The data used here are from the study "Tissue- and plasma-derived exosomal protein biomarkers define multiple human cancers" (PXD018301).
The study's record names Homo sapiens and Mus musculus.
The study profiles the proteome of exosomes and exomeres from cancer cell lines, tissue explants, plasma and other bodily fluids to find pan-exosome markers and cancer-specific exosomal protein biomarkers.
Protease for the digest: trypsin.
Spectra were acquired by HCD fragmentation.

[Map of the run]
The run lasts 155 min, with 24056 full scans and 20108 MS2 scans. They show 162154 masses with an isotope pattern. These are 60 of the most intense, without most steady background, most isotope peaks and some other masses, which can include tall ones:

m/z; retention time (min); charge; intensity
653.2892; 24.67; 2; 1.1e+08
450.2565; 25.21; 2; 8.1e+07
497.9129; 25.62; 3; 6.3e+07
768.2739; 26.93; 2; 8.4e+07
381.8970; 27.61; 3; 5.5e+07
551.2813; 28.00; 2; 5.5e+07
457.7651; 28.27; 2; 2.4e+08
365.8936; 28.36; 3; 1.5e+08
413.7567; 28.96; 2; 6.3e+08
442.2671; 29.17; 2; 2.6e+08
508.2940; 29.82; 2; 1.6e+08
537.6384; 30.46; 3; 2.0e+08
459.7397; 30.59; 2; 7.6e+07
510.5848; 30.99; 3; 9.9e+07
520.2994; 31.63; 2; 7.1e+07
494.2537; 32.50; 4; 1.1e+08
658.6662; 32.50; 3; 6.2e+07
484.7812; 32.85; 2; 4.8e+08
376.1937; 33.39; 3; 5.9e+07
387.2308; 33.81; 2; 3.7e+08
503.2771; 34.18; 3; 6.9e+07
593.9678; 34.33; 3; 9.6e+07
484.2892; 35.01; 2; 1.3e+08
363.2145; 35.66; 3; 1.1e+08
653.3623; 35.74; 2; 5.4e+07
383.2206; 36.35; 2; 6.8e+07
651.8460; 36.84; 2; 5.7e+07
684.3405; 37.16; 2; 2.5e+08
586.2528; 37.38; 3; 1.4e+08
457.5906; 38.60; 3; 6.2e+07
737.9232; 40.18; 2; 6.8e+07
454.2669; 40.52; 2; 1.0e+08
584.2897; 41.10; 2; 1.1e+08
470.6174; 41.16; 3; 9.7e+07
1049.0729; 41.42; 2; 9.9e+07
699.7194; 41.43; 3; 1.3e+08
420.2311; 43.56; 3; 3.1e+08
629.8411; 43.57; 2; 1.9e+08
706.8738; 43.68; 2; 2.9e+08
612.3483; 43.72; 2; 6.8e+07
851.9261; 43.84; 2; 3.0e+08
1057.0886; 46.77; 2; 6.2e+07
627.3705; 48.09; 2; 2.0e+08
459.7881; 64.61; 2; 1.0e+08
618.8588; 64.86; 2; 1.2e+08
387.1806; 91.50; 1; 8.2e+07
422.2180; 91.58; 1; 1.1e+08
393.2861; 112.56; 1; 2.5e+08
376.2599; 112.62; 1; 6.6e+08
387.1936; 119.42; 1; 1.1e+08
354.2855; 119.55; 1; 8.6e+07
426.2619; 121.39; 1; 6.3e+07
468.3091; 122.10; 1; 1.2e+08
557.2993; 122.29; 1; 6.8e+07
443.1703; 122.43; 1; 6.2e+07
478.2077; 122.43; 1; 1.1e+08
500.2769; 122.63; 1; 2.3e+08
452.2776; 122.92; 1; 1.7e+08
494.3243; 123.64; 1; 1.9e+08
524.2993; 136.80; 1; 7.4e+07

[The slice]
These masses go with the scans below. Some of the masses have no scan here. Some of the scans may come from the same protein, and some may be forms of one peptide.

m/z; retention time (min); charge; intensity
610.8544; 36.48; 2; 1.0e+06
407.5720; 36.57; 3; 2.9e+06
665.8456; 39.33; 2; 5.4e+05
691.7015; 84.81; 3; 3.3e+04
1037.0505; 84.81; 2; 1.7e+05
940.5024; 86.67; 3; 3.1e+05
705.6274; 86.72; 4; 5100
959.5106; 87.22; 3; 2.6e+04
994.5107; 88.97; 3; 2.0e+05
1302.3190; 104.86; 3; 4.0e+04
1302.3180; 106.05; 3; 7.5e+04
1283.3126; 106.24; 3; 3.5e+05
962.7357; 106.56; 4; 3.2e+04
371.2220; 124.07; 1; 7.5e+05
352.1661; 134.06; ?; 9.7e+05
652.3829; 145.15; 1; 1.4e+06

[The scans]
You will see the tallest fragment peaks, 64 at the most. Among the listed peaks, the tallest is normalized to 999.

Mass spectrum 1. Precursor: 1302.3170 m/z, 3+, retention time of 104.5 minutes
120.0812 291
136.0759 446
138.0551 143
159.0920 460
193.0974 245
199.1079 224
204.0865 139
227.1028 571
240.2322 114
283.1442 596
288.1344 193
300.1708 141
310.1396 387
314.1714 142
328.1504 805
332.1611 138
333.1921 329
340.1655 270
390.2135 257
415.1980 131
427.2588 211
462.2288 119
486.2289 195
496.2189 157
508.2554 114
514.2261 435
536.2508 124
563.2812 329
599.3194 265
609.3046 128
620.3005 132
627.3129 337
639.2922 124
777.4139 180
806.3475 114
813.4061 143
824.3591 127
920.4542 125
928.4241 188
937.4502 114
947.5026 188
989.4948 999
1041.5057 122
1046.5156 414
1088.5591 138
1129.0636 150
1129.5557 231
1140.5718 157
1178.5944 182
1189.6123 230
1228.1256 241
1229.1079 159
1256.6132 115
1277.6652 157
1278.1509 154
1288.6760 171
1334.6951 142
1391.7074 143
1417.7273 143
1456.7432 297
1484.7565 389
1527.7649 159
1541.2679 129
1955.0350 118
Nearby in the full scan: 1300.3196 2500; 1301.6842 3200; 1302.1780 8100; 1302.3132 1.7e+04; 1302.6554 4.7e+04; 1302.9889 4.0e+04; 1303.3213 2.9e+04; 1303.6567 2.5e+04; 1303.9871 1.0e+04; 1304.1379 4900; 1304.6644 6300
Proposed peptide: YFPETWIWDLVVVSSSGVH[+57.0215]EVEVTVPDTITEWK
Probability: 50%
Other candidates: YFPETWIWDLVVVSSSGVHE[+57.0215]VEVTVPDTITEWK (20%); something else (30%)
Same sequence; the site is what is uncertain.
Source protein: Alpha-2-macroglobulin (A2M, Q7SIH1, Bos taurus), a common contaminant, if the peptide is right
Peak identities (best match):
989.4948,y8+
328.1504,int PET
283.1442,a2+
227.1028,int PE
159.0920,immonium W
136.0759,immonium Y
514.2261,int PETW
1484.7565,y26++
310.1396,int PET-H2O
627.3129,int PETWI
333.1921,y2+
563.2812,y4+
120.0812,immonium F
1228.1256,y22++
1129.5557,y20++ isotope
1189.6123,y10+
199.1079,int PE-CO
288.1344,int TW
1178.5944,y21++
777.4139,y6+
1288.6760,y11+
1277.6652,y23++
1129.0636,y20++
1417.7273,y12+
1391.7074,y25++
300.1708,int WI
1088.5591,y9+
415.1980,int IWD
1541.2679,y27++
824.3591,b6+
920.4542,y15++
462.2288,y3+
937.4502,b7+
806.3475,b6-H2O+

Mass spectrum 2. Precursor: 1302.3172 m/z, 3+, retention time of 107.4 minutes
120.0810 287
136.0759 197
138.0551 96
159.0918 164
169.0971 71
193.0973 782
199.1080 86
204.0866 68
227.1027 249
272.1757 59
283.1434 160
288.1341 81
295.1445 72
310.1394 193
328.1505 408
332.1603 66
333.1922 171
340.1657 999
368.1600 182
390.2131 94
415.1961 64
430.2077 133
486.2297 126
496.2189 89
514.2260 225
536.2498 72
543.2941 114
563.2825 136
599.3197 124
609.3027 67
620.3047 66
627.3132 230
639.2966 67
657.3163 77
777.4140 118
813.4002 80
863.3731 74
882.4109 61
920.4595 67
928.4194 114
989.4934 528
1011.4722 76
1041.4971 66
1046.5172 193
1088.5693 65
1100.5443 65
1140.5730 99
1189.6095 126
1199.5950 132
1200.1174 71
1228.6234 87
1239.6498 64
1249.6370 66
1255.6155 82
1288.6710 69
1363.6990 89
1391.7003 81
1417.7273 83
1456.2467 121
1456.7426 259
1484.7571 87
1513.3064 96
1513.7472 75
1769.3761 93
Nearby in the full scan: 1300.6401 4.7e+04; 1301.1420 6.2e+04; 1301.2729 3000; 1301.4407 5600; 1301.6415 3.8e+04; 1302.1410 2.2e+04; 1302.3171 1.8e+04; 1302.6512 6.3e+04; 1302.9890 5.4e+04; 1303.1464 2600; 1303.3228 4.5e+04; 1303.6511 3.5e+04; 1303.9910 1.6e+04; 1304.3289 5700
Proposed peptide: [+57.0215]-YFPETWIWDLVVVSSSGVHEVEVTVPDTITEWK
Probability: 40%
Other candidates: something else (60%)
Source protein: Alpha-2-macroglobulin (A2M, Q7SIH1, Bos taurus), a common contaminant, if the peptide is right
Peak identities:
340.1657,a2+
193.0973,a1+
989.4934,y8+
328.1505,int PET
120.0810,immonium F
1456.7426,y26++ isotope
227.1027,int PE
627.3132,int PETWI
514.2260,int PETW
136.0759,immonium Y
310.1394,int PET-H2O
368.1600,b2+
333.1922,y2+
159.0918,immonium W
563.2825,y4+
1199.5950,y22++
1189.6095,y10+
1456.2467,y26++
777.4140,y6+
1769.3761,y31++
199.1080,int PE-CO
1417.7273,y12+
288.1341,int TW
863.3731,b6-H2O+
1288.6710,y11+
1088.5693,y9+
1100.5443,y20++
415.1961,int IWD

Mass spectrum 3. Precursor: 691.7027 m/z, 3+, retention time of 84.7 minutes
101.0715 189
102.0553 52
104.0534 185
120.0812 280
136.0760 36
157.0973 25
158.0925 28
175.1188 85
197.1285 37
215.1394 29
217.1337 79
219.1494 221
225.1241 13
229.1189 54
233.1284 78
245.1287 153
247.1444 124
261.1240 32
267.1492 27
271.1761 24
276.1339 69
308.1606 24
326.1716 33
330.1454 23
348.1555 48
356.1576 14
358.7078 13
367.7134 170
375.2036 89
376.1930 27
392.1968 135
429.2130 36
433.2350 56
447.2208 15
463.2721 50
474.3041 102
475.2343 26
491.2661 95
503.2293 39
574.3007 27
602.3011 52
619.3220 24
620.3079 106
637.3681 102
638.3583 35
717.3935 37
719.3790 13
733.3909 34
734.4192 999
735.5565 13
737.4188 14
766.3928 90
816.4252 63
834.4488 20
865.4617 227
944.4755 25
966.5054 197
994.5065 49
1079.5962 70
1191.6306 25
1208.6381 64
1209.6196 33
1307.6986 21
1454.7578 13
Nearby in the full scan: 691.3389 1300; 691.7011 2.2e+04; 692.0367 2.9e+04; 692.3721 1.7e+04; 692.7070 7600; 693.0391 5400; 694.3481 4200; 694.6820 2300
Proposed peptide: VFQPFFVELTMPYSVIR
Probability: 99%
Source protein: Alpha-2-macroglobulin (A2M, Q7SIH1, Bos taurus), a common contaminant
Peak identities:
734.4192,y6+
120.0812,immonium F
865.4617,b7+
219.1494,a2+
966.5054,y8+
101.0715,immonium Q
104.0534,immonium M
367.7134,y6++
245.1287,int PF
392.1968,int PFF
247.1444,b2+
620.3079,int PFFVE
474.3041,y4+
637.3681,y5+
491.2661,int PFFV
766.3928,b6+
375.2036,b3+
175.1188,y1+
217.1337,int PF-CO
233.1284,int PY-CO
1079.5962,y9+
276.1339,int FQ
1208.6381,b10+
433.2350,y7++
229.1189,int VE
602.3011,b5-NH3+
102.0553,immonium E
994.5065,b8+
348.1555,int PYS
197.1285,int LT-H2O
717.3935,y6-NH3+
136.0760,immonium Y
733.3909,int PFFVEL
261.1240,int PY
215.1394,int LT
158.0925,y1-NH3+
619.3220,b5+
271.1761,y2-NH3+
330.1454,int PYS-H2O
1307.6986,y11+
447.2208,int PYSV
719.3790,y12-NH3++
358.7078,y6-H2O++
1454.7578,y12+

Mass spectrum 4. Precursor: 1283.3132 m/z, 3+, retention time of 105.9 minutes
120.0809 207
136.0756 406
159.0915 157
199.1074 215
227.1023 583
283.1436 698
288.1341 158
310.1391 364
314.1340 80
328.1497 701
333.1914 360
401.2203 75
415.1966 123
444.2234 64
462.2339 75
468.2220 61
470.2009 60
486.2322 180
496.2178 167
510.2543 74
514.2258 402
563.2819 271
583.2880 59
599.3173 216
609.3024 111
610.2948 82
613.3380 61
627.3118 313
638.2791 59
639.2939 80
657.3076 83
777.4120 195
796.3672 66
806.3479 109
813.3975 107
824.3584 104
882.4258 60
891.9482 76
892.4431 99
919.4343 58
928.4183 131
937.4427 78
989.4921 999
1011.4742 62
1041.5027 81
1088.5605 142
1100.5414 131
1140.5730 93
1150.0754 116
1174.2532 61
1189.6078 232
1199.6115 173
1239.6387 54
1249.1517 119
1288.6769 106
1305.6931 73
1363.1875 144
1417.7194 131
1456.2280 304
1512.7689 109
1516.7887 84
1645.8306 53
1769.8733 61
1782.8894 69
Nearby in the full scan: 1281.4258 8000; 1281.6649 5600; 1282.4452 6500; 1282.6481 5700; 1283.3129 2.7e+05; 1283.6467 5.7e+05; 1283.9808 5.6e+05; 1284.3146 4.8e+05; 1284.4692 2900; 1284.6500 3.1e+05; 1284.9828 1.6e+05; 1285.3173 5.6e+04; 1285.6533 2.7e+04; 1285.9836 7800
Proposed peptide: YFPETWIWDLVVVSSSGVHEVEVTVPDTITEWK
Probability: 99%
Source protein: Alpha-2-macroglobulin (A2M, Q7SIH1, Bos taurus), a common contaminant
Peak identities:
989.4921,y8+
328.1497,int PET
283.1436,a2+
227.1023,int PE
136.0756,immonium Y
514.2258,int PETW
310.1391,int PET-H2O
333.1914,y2+
627.3118,int PETWI
1456.2280,y26++
563.2819,y4+
1189.6078,y10+
199.1074,int PE-CO
120.0809,immonium F
777.4120,y6+
1199.6115,y22++
288.1341,int TW
159.0915,immonium W
1363.1875,y25++
1088.5605,y9+
1417.7194,y12+
1100.5414,y20++
415.1966,int IWD
1249.1517,y23++
1150.0754,y21++
1512.7689,y27++
806.3479,b6-H2O+
813.3975,int PETWIW
1288.6769,y11+
824.3584,b6+
892.4431,y7+
1516.7887,y13+
657.3076,int PDTITE
314.1340,int PDT
937.4427,b7+
891.9482,y15++
462.2339,y3+
401.2203,int TWI
1305.6931,y24++
1782.8894,y15+
796.3672,a6+
444.2234,y3-H2O+
638.2791,b5+
919.4343,b7-H2O+
1645.8306,y14+

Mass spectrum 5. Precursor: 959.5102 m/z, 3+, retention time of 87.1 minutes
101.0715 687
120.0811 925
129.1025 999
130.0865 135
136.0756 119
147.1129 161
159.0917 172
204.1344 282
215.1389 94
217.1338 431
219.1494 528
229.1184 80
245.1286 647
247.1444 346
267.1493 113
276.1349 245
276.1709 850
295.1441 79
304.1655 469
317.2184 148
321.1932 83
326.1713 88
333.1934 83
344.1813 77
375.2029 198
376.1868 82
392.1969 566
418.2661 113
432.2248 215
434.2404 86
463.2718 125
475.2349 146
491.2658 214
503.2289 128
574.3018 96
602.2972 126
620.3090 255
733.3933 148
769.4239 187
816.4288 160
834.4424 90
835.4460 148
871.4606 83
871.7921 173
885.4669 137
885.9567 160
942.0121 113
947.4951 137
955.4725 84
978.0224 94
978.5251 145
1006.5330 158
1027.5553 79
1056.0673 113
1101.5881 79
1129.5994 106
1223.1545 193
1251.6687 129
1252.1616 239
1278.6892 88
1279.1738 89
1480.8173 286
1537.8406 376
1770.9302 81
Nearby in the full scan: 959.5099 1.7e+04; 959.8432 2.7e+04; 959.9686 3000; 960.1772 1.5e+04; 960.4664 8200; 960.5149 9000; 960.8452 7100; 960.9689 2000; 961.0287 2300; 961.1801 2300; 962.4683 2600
Proposed peptide: no peptide assigned

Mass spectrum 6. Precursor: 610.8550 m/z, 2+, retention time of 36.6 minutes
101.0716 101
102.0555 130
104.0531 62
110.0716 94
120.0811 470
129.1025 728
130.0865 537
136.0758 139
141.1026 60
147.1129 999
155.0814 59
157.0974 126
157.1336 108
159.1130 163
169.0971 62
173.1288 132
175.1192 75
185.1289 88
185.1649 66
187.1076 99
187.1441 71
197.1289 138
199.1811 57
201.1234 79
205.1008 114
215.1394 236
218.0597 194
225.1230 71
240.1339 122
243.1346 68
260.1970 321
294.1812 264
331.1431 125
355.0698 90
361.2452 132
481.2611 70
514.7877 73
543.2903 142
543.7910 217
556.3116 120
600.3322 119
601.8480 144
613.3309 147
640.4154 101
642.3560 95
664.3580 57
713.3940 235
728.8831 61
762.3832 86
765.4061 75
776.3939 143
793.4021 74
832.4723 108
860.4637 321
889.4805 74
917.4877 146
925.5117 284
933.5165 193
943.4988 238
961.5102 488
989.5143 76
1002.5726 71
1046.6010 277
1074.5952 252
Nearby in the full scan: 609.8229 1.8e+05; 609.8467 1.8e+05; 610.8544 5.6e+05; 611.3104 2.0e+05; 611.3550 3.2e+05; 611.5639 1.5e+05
Proposed peptide: SVIRGEAFTLK
Probability: 99%
Source protein: Alpha-2-macroglobulin (A2M, Q7SIH1, Bos taurus), a common contaminant
Peak identities:
147.1129,y1+
129.1025,y1-H2O+
130.0865,y1-NH3+
961.5102,b9+
120.0811,immonium F
260.1970,y2+
860.4637,b8+
1046.6010,a10+
1074.5952,b10+
943.4988,b9-H2O+
215.1394,int TL
713.3940,b7+
933.5165,a9+
159.1130,a2+
601.8480,parent-H2O++
197.1289,int TL-H2O
361.2452,y3+
102.0555,immonium E
832.4723,a8+
187.1076,b2+
642.3560,b6+
187.1441,int TL-CO
481.2611,b9++
169.0971,b2-H2O+

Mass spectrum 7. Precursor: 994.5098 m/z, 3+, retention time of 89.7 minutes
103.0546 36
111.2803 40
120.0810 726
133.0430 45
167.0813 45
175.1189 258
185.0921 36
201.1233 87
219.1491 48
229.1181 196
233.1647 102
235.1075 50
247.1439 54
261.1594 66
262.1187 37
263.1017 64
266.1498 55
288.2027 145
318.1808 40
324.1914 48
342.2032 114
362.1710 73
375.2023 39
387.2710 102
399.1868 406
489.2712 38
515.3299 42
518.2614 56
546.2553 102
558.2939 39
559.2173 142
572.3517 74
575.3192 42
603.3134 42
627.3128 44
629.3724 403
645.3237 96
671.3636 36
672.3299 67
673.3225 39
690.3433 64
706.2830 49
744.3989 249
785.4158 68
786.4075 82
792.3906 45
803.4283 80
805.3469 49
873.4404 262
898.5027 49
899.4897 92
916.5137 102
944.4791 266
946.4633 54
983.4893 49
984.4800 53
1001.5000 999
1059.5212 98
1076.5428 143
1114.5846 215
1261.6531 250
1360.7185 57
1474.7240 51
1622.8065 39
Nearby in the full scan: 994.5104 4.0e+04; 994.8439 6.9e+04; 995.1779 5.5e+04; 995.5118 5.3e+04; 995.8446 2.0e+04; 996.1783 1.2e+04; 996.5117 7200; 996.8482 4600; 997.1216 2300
Proposed peptide: EVIFNSLLC[+57.0215]PSVDFVFLGAEDGGQVLR
Probability: 99%
Source protein: Alpha-2-macroglobulin (A2M, Q7SIH1, Bos taurus), a common contaminant
Peak identities:
1001.5000,y10+
120.0810,immonium F
399.1868,int PSVD
629.3724,y6+
944.4791,y9+
873.4404,y8+
175.1189,y1+
1261.6531,y12+
744.3989,y7+
1114.5846,y11+
229.1181,b2+
288.2027,y2+
1076.5428,b9+
342.2032,b3+
546.2553,int PSVDF
916.5137,b8+
233.1647,int IF-CO
387.2710,y3+
1059.5212,b9-NH3+
645.3237,int PSVDFV
899.4897,b8-NH3+
201.1233,a2+
786.4075,b7-NH3+
803.4283,b7+
572.3517,y5+
362.1710,int VDF
785.4158,b7-H2O+
672.3299,b6-H2O+
261.1594,int IF
690.3433,b6+
263.1017,int DF
1360.7185,y13+
247.1439,int FV
984.4800,y10-NH3+
1474.7240,b13+
235.1075,int DF-CO
898.5027,b8-H2O+
983.4893,y10-H2O+
219.1491,int FV-CO
324.1914,b3-H2O+
133.0430,immonium C(cam)
167.0813,int PS-H2O
603.3134,b5+
575.3192,a5+
515.3299,y4+
318.1808,int FLG
673.3225,b6-NH3+
1622.8065,y15+
375.2023,int IFN
489.2712,b4+
262.1187,int FN
185.0921,int PS

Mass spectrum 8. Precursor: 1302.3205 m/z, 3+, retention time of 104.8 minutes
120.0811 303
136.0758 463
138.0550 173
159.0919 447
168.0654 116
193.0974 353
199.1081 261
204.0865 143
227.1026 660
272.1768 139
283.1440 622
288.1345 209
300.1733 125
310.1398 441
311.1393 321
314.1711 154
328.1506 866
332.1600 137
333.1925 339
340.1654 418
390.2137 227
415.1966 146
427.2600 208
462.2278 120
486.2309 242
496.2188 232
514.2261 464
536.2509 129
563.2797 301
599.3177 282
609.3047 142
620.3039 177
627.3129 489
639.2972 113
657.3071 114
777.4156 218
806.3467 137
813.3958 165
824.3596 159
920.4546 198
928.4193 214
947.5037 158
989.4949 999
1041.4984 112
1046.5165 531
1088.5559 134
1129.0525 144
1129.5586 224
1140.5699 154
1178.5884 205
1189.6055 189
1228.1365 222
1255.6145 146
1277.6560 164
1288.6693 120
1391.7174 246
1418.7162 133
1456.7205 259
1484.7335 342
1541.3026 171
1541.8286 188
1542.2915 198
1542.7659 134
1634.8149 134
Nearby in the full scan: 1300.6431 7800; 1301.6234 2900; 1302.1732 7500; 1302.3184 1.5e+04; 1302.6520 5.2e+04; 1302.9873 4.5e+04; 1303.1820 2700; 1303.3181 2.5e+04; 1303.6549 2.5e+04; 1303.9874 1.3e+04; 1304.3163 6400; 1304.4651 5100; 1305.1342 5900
Proposed peptide: YFPETWIWDLVVVSSSGVH[+57.0215]EVEVTVPDTITEWK
Probability: 30%
Other candidates: YFPETWIWDLVVVSSSGVHEVE[+57.0215]VTVPDTITEWK (30%); YFPETWIWDLVVVSSSGVHE[+57.0215]VEVTVPDTITEWK (15%); something else (25%)
Same sequence; the site is what is uncertain.
Source protein: Alpha-2-macroglobulin (A2M, Q7SIH1, Bos taurus), a common contaminant, if the peptide is right
Peak identities (best match):
989.4949,y8+
328.1506,int PET
283.1440,a2+
627.3129,int PETWI
514.2261,int PETW
136.0758,immonium Y
159.0919,immonium W
310.1398,int PET-H2O
1484.7335,y26++
333.1925,y2+
311.1393,b2+
120.0811,immonium F
563.2797,y4+
1391.7174,y25++
1129.5586,y20++ isotope
1228.1365,y22++
777.4156,y6+
1178.5884,y21++
920.4546,y15++
1189.6055,y10+
1541.3026,y27++
813.3958,int PETWIW
1277.6560,y23++
824.3596,b6+
415.1966,int IWD
1129.0525,y20++
806.3467,b6-H2O+
1088.5559,y9+
462.2278,y3+
1288.6693,y11+
657.3071,int PDTITE

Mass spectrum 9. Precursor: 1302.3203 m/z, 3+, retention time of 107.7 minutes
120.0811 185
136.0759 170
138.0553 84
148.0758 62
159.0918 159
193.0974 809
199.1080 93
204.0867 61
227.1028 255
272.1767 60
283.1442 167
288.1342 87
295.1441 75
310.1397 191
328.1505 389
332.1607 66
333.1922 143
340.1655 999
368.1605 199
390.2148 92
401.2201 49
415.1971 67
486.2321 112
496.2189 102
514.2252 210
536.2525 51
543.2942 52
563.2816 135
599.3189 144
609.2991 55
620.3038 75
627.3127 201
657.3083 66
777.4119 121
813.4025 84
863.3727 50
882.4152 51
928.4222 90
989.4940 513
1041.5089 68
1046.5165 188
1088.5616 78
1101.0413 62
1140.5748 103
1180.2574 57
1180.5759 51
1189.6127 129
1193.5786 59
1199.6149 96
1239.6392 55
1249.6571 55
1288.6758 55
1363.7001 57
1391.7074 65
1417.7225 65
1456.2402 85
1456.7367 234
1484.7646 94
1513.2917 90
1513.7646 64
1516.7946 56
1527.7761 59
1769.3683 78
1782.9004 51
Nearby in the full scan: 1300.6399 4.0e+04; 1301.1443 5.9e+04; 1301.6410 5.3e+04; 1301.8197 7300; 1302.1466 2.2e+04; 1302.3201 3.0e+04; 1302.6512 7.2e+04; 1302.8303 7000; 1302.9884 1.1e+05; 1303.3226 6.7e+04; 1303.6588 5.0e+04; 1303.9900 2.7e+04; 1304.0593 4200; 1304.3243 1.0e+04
Proposed peptide: [+57.0215]-YFPETWIWDLVVVSSSGVHEVEVTVPDTITEWK
Probability: 35%
Other candidates: something else (65%)
Source protein: Alpha-2-macroglobulin (A2M, Q7SIH1, Bos taurus), a common contaminant, if the peptide is right
Peak identities:
340.1655,a2+
193.0974,a1+
989.4940,y8+
328.1505,int PET
227.1028,int PE
1456.7367,y26++ isotope
627.3127,int PETWI
368.1605,b2+
310.1397,int PET-H2O
120.0811,immonium F
136.0759,immonium Y
159.0918,immonium W
333.1922,y2+
563.2816,y4+
1189.6127,y10+
777.4119,y6+
1199.6149,y22++
199.1080,int PE-CO
288.1342,int TW
1456.2402,y26++
1088.5616,y9+
415.1971,int IWD
657.3083,int PDTITE
1417.7225,y12+
1516.7946,y13+
1288.6758,y11+
1782.9004,y15+
863.3727,b6-H2O+
401.2201,int TWI

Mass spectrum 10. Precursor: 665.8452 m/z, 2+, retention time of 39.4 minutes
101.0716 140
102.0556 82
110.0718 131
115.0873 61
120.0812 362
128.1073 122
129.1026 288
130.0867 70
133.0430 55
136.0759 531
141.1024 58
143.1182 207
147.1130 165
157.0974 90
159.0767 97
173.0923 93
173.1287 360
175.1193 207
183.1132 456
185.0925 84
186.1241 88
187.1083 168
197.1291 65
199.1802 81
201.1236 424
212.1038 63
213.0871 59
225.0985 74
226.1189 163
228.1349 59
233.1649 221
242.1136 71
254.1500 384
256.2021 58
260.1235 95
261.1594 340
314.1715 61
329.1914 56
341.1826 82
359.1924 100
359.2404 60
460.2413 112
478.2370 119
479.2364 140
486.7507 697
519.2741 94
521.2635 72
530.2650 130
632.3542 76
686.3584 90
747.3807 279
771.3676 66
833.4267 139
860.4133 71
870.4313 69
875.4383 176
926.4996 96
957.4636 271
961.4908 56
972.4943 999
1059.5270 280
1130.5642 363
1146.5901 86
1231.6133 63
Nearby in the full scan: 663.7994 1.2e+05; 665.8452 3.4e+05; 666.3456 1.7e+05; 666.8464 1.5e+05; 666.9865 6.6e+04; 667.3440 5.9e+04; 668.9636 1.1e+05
Proposed peptide: VTASPQS[+27.9949]LC[+57.0215]ALR
Probability: 90%
Source protein: Alpha-2-macroglobulin (A2M, Q7SIH1, Bos taurus), a common contaminant
Peak identities:
972.4943,y8+
486.7507,y8++
183.1132,b2-H2O+
201.1236,b2+
254.1500,b3-H2O+
1130.5642,y10+
173.1287,a2+
1059.5270,y9+
747.3807,y6+
175.1193,y1+
875.4383,y7+
226.1189,int PQ
101.0716,immonium Q
530.2650,y9++
478.2370,y8-NH3++
359.1924,b4+
159.0767,int AS
260.1235,int TAS
519.2741,y4+
173.0923,int TA
157.0974,int SP-CO
185.0925,int SP
341.1826,b4-H2O+
632.3542,y5+
521.2635,y9-H2O++
242.1136,int TAS-H2O
1231.6133,y11+
359.2404,y3+
133.0430,immonium C(cam)

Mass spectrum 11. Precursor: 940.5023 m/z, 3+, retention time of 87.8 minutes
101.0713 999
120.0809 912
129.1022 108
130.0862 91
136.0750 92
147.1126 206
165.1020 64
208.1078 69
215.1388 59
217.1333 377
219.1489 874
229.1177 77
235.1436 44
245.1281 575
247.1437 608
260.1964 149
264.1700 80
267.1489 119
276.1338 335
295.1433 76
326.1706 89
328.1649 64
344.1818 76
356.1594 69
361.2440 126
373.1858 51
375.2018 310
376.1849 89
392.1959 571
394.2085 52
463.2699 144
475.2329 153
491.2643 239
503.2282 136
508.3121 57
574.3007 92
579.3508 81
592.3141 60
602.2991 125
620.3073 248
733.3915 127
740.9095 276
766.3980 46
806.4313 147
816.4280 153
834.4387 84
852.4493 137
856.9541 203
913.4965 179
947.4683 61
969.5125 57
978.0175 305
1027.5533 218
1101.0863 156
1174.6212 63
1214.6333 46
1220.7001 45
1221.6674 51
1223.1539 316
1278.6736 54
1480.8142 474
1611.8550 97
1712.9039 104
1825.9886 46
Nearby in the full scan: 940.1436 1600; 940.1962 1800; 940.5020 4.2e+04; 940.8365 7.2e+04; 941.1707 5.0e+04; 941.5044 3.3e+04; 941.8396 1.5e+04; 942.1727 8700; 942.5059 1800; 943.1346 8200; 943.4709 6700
Against scan 3, this peptide measures about 746.40 Da heavier. Shared peaks include that scan's b2+, b3+ and b6+. Moved by the same mass, divided by the ion's charge: scan 3's y4+ to 1220.7001 (y11+ here), y6+ to 1480.8142 (y13+ here), y6++ to 740.9095 (y13++ here), y7++ to 806.4313 (y14++ here), y8+ to 1712.9039 (y15+ here).
Proposed peptide: VFQPFFVELTMPYSVIRGEAFTLK
Probability: 99%
Source protein: Alpha-2-macroglobulin (A2M, Q7SIH1, Bos taurus), a common contaminant
Peak identities:
101.0713,immonium Q
120.0809,immonium F
219.1489,a2+
247.1437,b2+
245.1281,int PF
392.1959,int PFF
1480.8142,y13+
217.1333,int PF-CO
276.1338,int FQ
1223.1539,y21++
375.2018,b3+
978.0175,y17++
740.9095,y13++
620.3073,int PFFVE
491.2643,int PFFV
1027.5533,y18++
147.1126,y1+
856.9541,y15++
913.4965,y16++
1101.0863,y19++
260.1964,y2+
806.4313,y14++
733.3915,int PFFVEL
361.2440,y3+
602.2991,b5-NH3+
267.1489,int FF-CO
129.1022,y1-H2O+
1712.9039,y15+
1611.8550,y14+
136.0750,immonium Y
130.0862,y1-NH3+
376.1849,int FVE
326.1706,int ELT-H2O
579.3508,y5+
229.1177,int VE
344.1818,int ELT
295.1433,int FF
1174.6212,y20++
215.1388,int LT
969.5125,y17-NH3++
508.3121,y4+
1278.6736,y22-NH3++
373.1858,int FQP
766.3980,b6+
1825.9886,y16+
1214.6333,y21-NH3++
1220.7001,y11+

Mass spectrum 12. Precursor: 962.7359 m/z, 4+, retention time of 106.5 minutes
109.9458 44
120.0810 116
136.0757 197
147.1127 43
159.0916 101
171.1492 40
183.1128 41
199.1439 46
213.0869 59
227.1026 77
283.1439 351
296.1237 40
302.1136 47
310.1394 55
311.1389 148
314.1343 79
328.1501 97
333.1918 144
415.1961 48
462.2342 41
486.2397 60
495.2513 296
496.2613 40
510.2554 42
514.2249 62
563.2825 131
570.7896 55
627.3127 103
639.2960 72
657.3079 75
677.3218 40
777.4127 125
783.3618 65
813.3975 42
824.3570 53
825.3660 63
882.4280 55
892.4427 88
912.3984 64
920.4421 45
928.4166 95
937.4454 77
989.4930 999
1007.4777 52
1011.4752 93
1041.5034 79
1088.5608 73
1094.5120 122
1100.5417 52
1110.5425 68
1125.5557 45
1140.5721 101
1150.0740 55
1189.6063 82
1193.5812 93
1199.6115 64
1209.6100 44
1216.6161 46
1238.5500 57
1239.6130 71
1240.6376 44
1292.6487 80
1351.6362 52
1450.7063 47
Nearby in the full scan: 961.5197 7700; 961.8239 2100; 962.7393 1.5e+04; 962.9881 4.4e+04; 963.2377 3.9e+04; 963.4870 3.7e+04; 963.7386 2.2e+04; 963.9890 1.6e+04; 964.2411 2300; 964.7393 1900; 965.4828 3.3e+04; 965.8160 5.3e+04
The same neutral mass as scan 4, in a different charge state. Shared peaks include scan 4's y6+, y7+, y8+, y9+, y10+, y20++, y21++ and y22++.
Proposed peptide: YFPETWIWDLVVVSSSGVHEVEVTVPDTITEWK
Probability: 99%
Source protein: Alpha-2-macroglobulin (A2M, Q7SIH1, Bos taurus), a common contaminant
Peak identities:
989.4930,y8+
283.1439,a2+
495.2513,y8++
136.0757,immonium Y
311.1389,b2+
333.1918,y2+
563.2825,y4+
777.4127,y6+
120.0810,immonium F
627.3127,int PETWI
159.0916,immonium W
328.1501,int PET
892.4427,y7+
1189.6063,y10+
314.1343,int PDT
227.1026,int PE
937.4454,b7+
657.3079,int PDTITE
1088.5608,y9+
1199.6115,y22++
486.2397,y8-H2O++
213.0869,int PD
1238.5500,b9+
1150.0740,y21++
310.1394,int PET-H2O
824.3570,b6+
1351.6362,b10+
1100.5417,y20++
415.1961,int IWD
1450.7063,b11+
302.1136,int WD
199.1439,int VV
1240.6376,y23-NH3++
147.1127,y1+
813.3975,int PETWIW
462.2342,y3+
171.1492,int VV-CO
296.1237,int PDT-H2O

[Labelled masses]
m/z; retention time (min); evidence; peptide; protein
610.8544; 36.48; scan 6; SVIRGEAFTLK; A2M of Bos taurus, a contaminant
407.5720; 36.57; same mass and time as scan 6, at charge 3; SVIRGEAFTLK; A2M of Bos taurus, a contaminant
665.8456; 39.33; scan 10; VTASPQS[+27.9949]LC[+57.0215]ALR; A2M of Bos taurus, a contaminant
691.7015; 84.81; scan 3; VFQPFFVELTMPYSVIR; A2M of Bos taurus, a contaminant
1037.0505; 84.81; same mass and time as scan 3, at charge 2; VFQPFFVELTMPYSVIR; A2M of Bos taurus, a contaminant
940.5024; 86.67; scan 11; VFQPFFVELTMPYSVIRGEAFTLK; A2M of Bos taurus, a contaminant
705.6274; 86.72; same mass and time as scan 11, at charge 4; VFQPFFVELTMPYSVIRGEAFTLK; A2M of Bos taurus, a contaminant
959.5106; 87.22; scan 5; unassigned; -
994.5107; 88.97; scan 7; EVIFNSLLC[+57.0215]PSVDFVFLGAEDGGQVLR; A2M of Bos taurus, a contaminant
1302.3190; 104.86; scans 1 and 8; YFPETWIWDLVVVSSSGVH[+57.0215]EVEVTVPDTITEWK (only a guess); A2M of Bos taurus, a contaminant, if the peptide is right
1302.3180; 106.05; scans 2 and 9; [+57.0215]-YFPETWIWDLVVVSSSGVHEVEVTVPDTITEWK (only a guess); A2M of Bos taurus, a contaminant, if the peptide is right
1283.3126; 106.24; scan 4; YFPETWIWDLVVVSSSGVHEVEVTVPDTITEWK; A2M of Bos taurus, a contaminant
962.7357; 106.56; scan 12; YFPETWIWDLVVVSSSGVHEVEVTVPDTITEWK; A2M of Bos taurus, a contaminant
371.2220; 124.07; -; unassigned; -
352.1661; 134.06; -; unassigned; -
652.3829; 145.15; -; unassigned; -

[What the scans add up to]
- Scans 3, 4, 6, 7, 10, 11 and 12: 6 peptides of Alpha-2-macroglobulin (A2M, Q7SIH1, Bos taurus), a common contaminant. These scans cover residues 587-598, 736-768, 790-813 and 914-940 of its 1510 residues. Scans 1, 2, 8 and 9 may belong here too.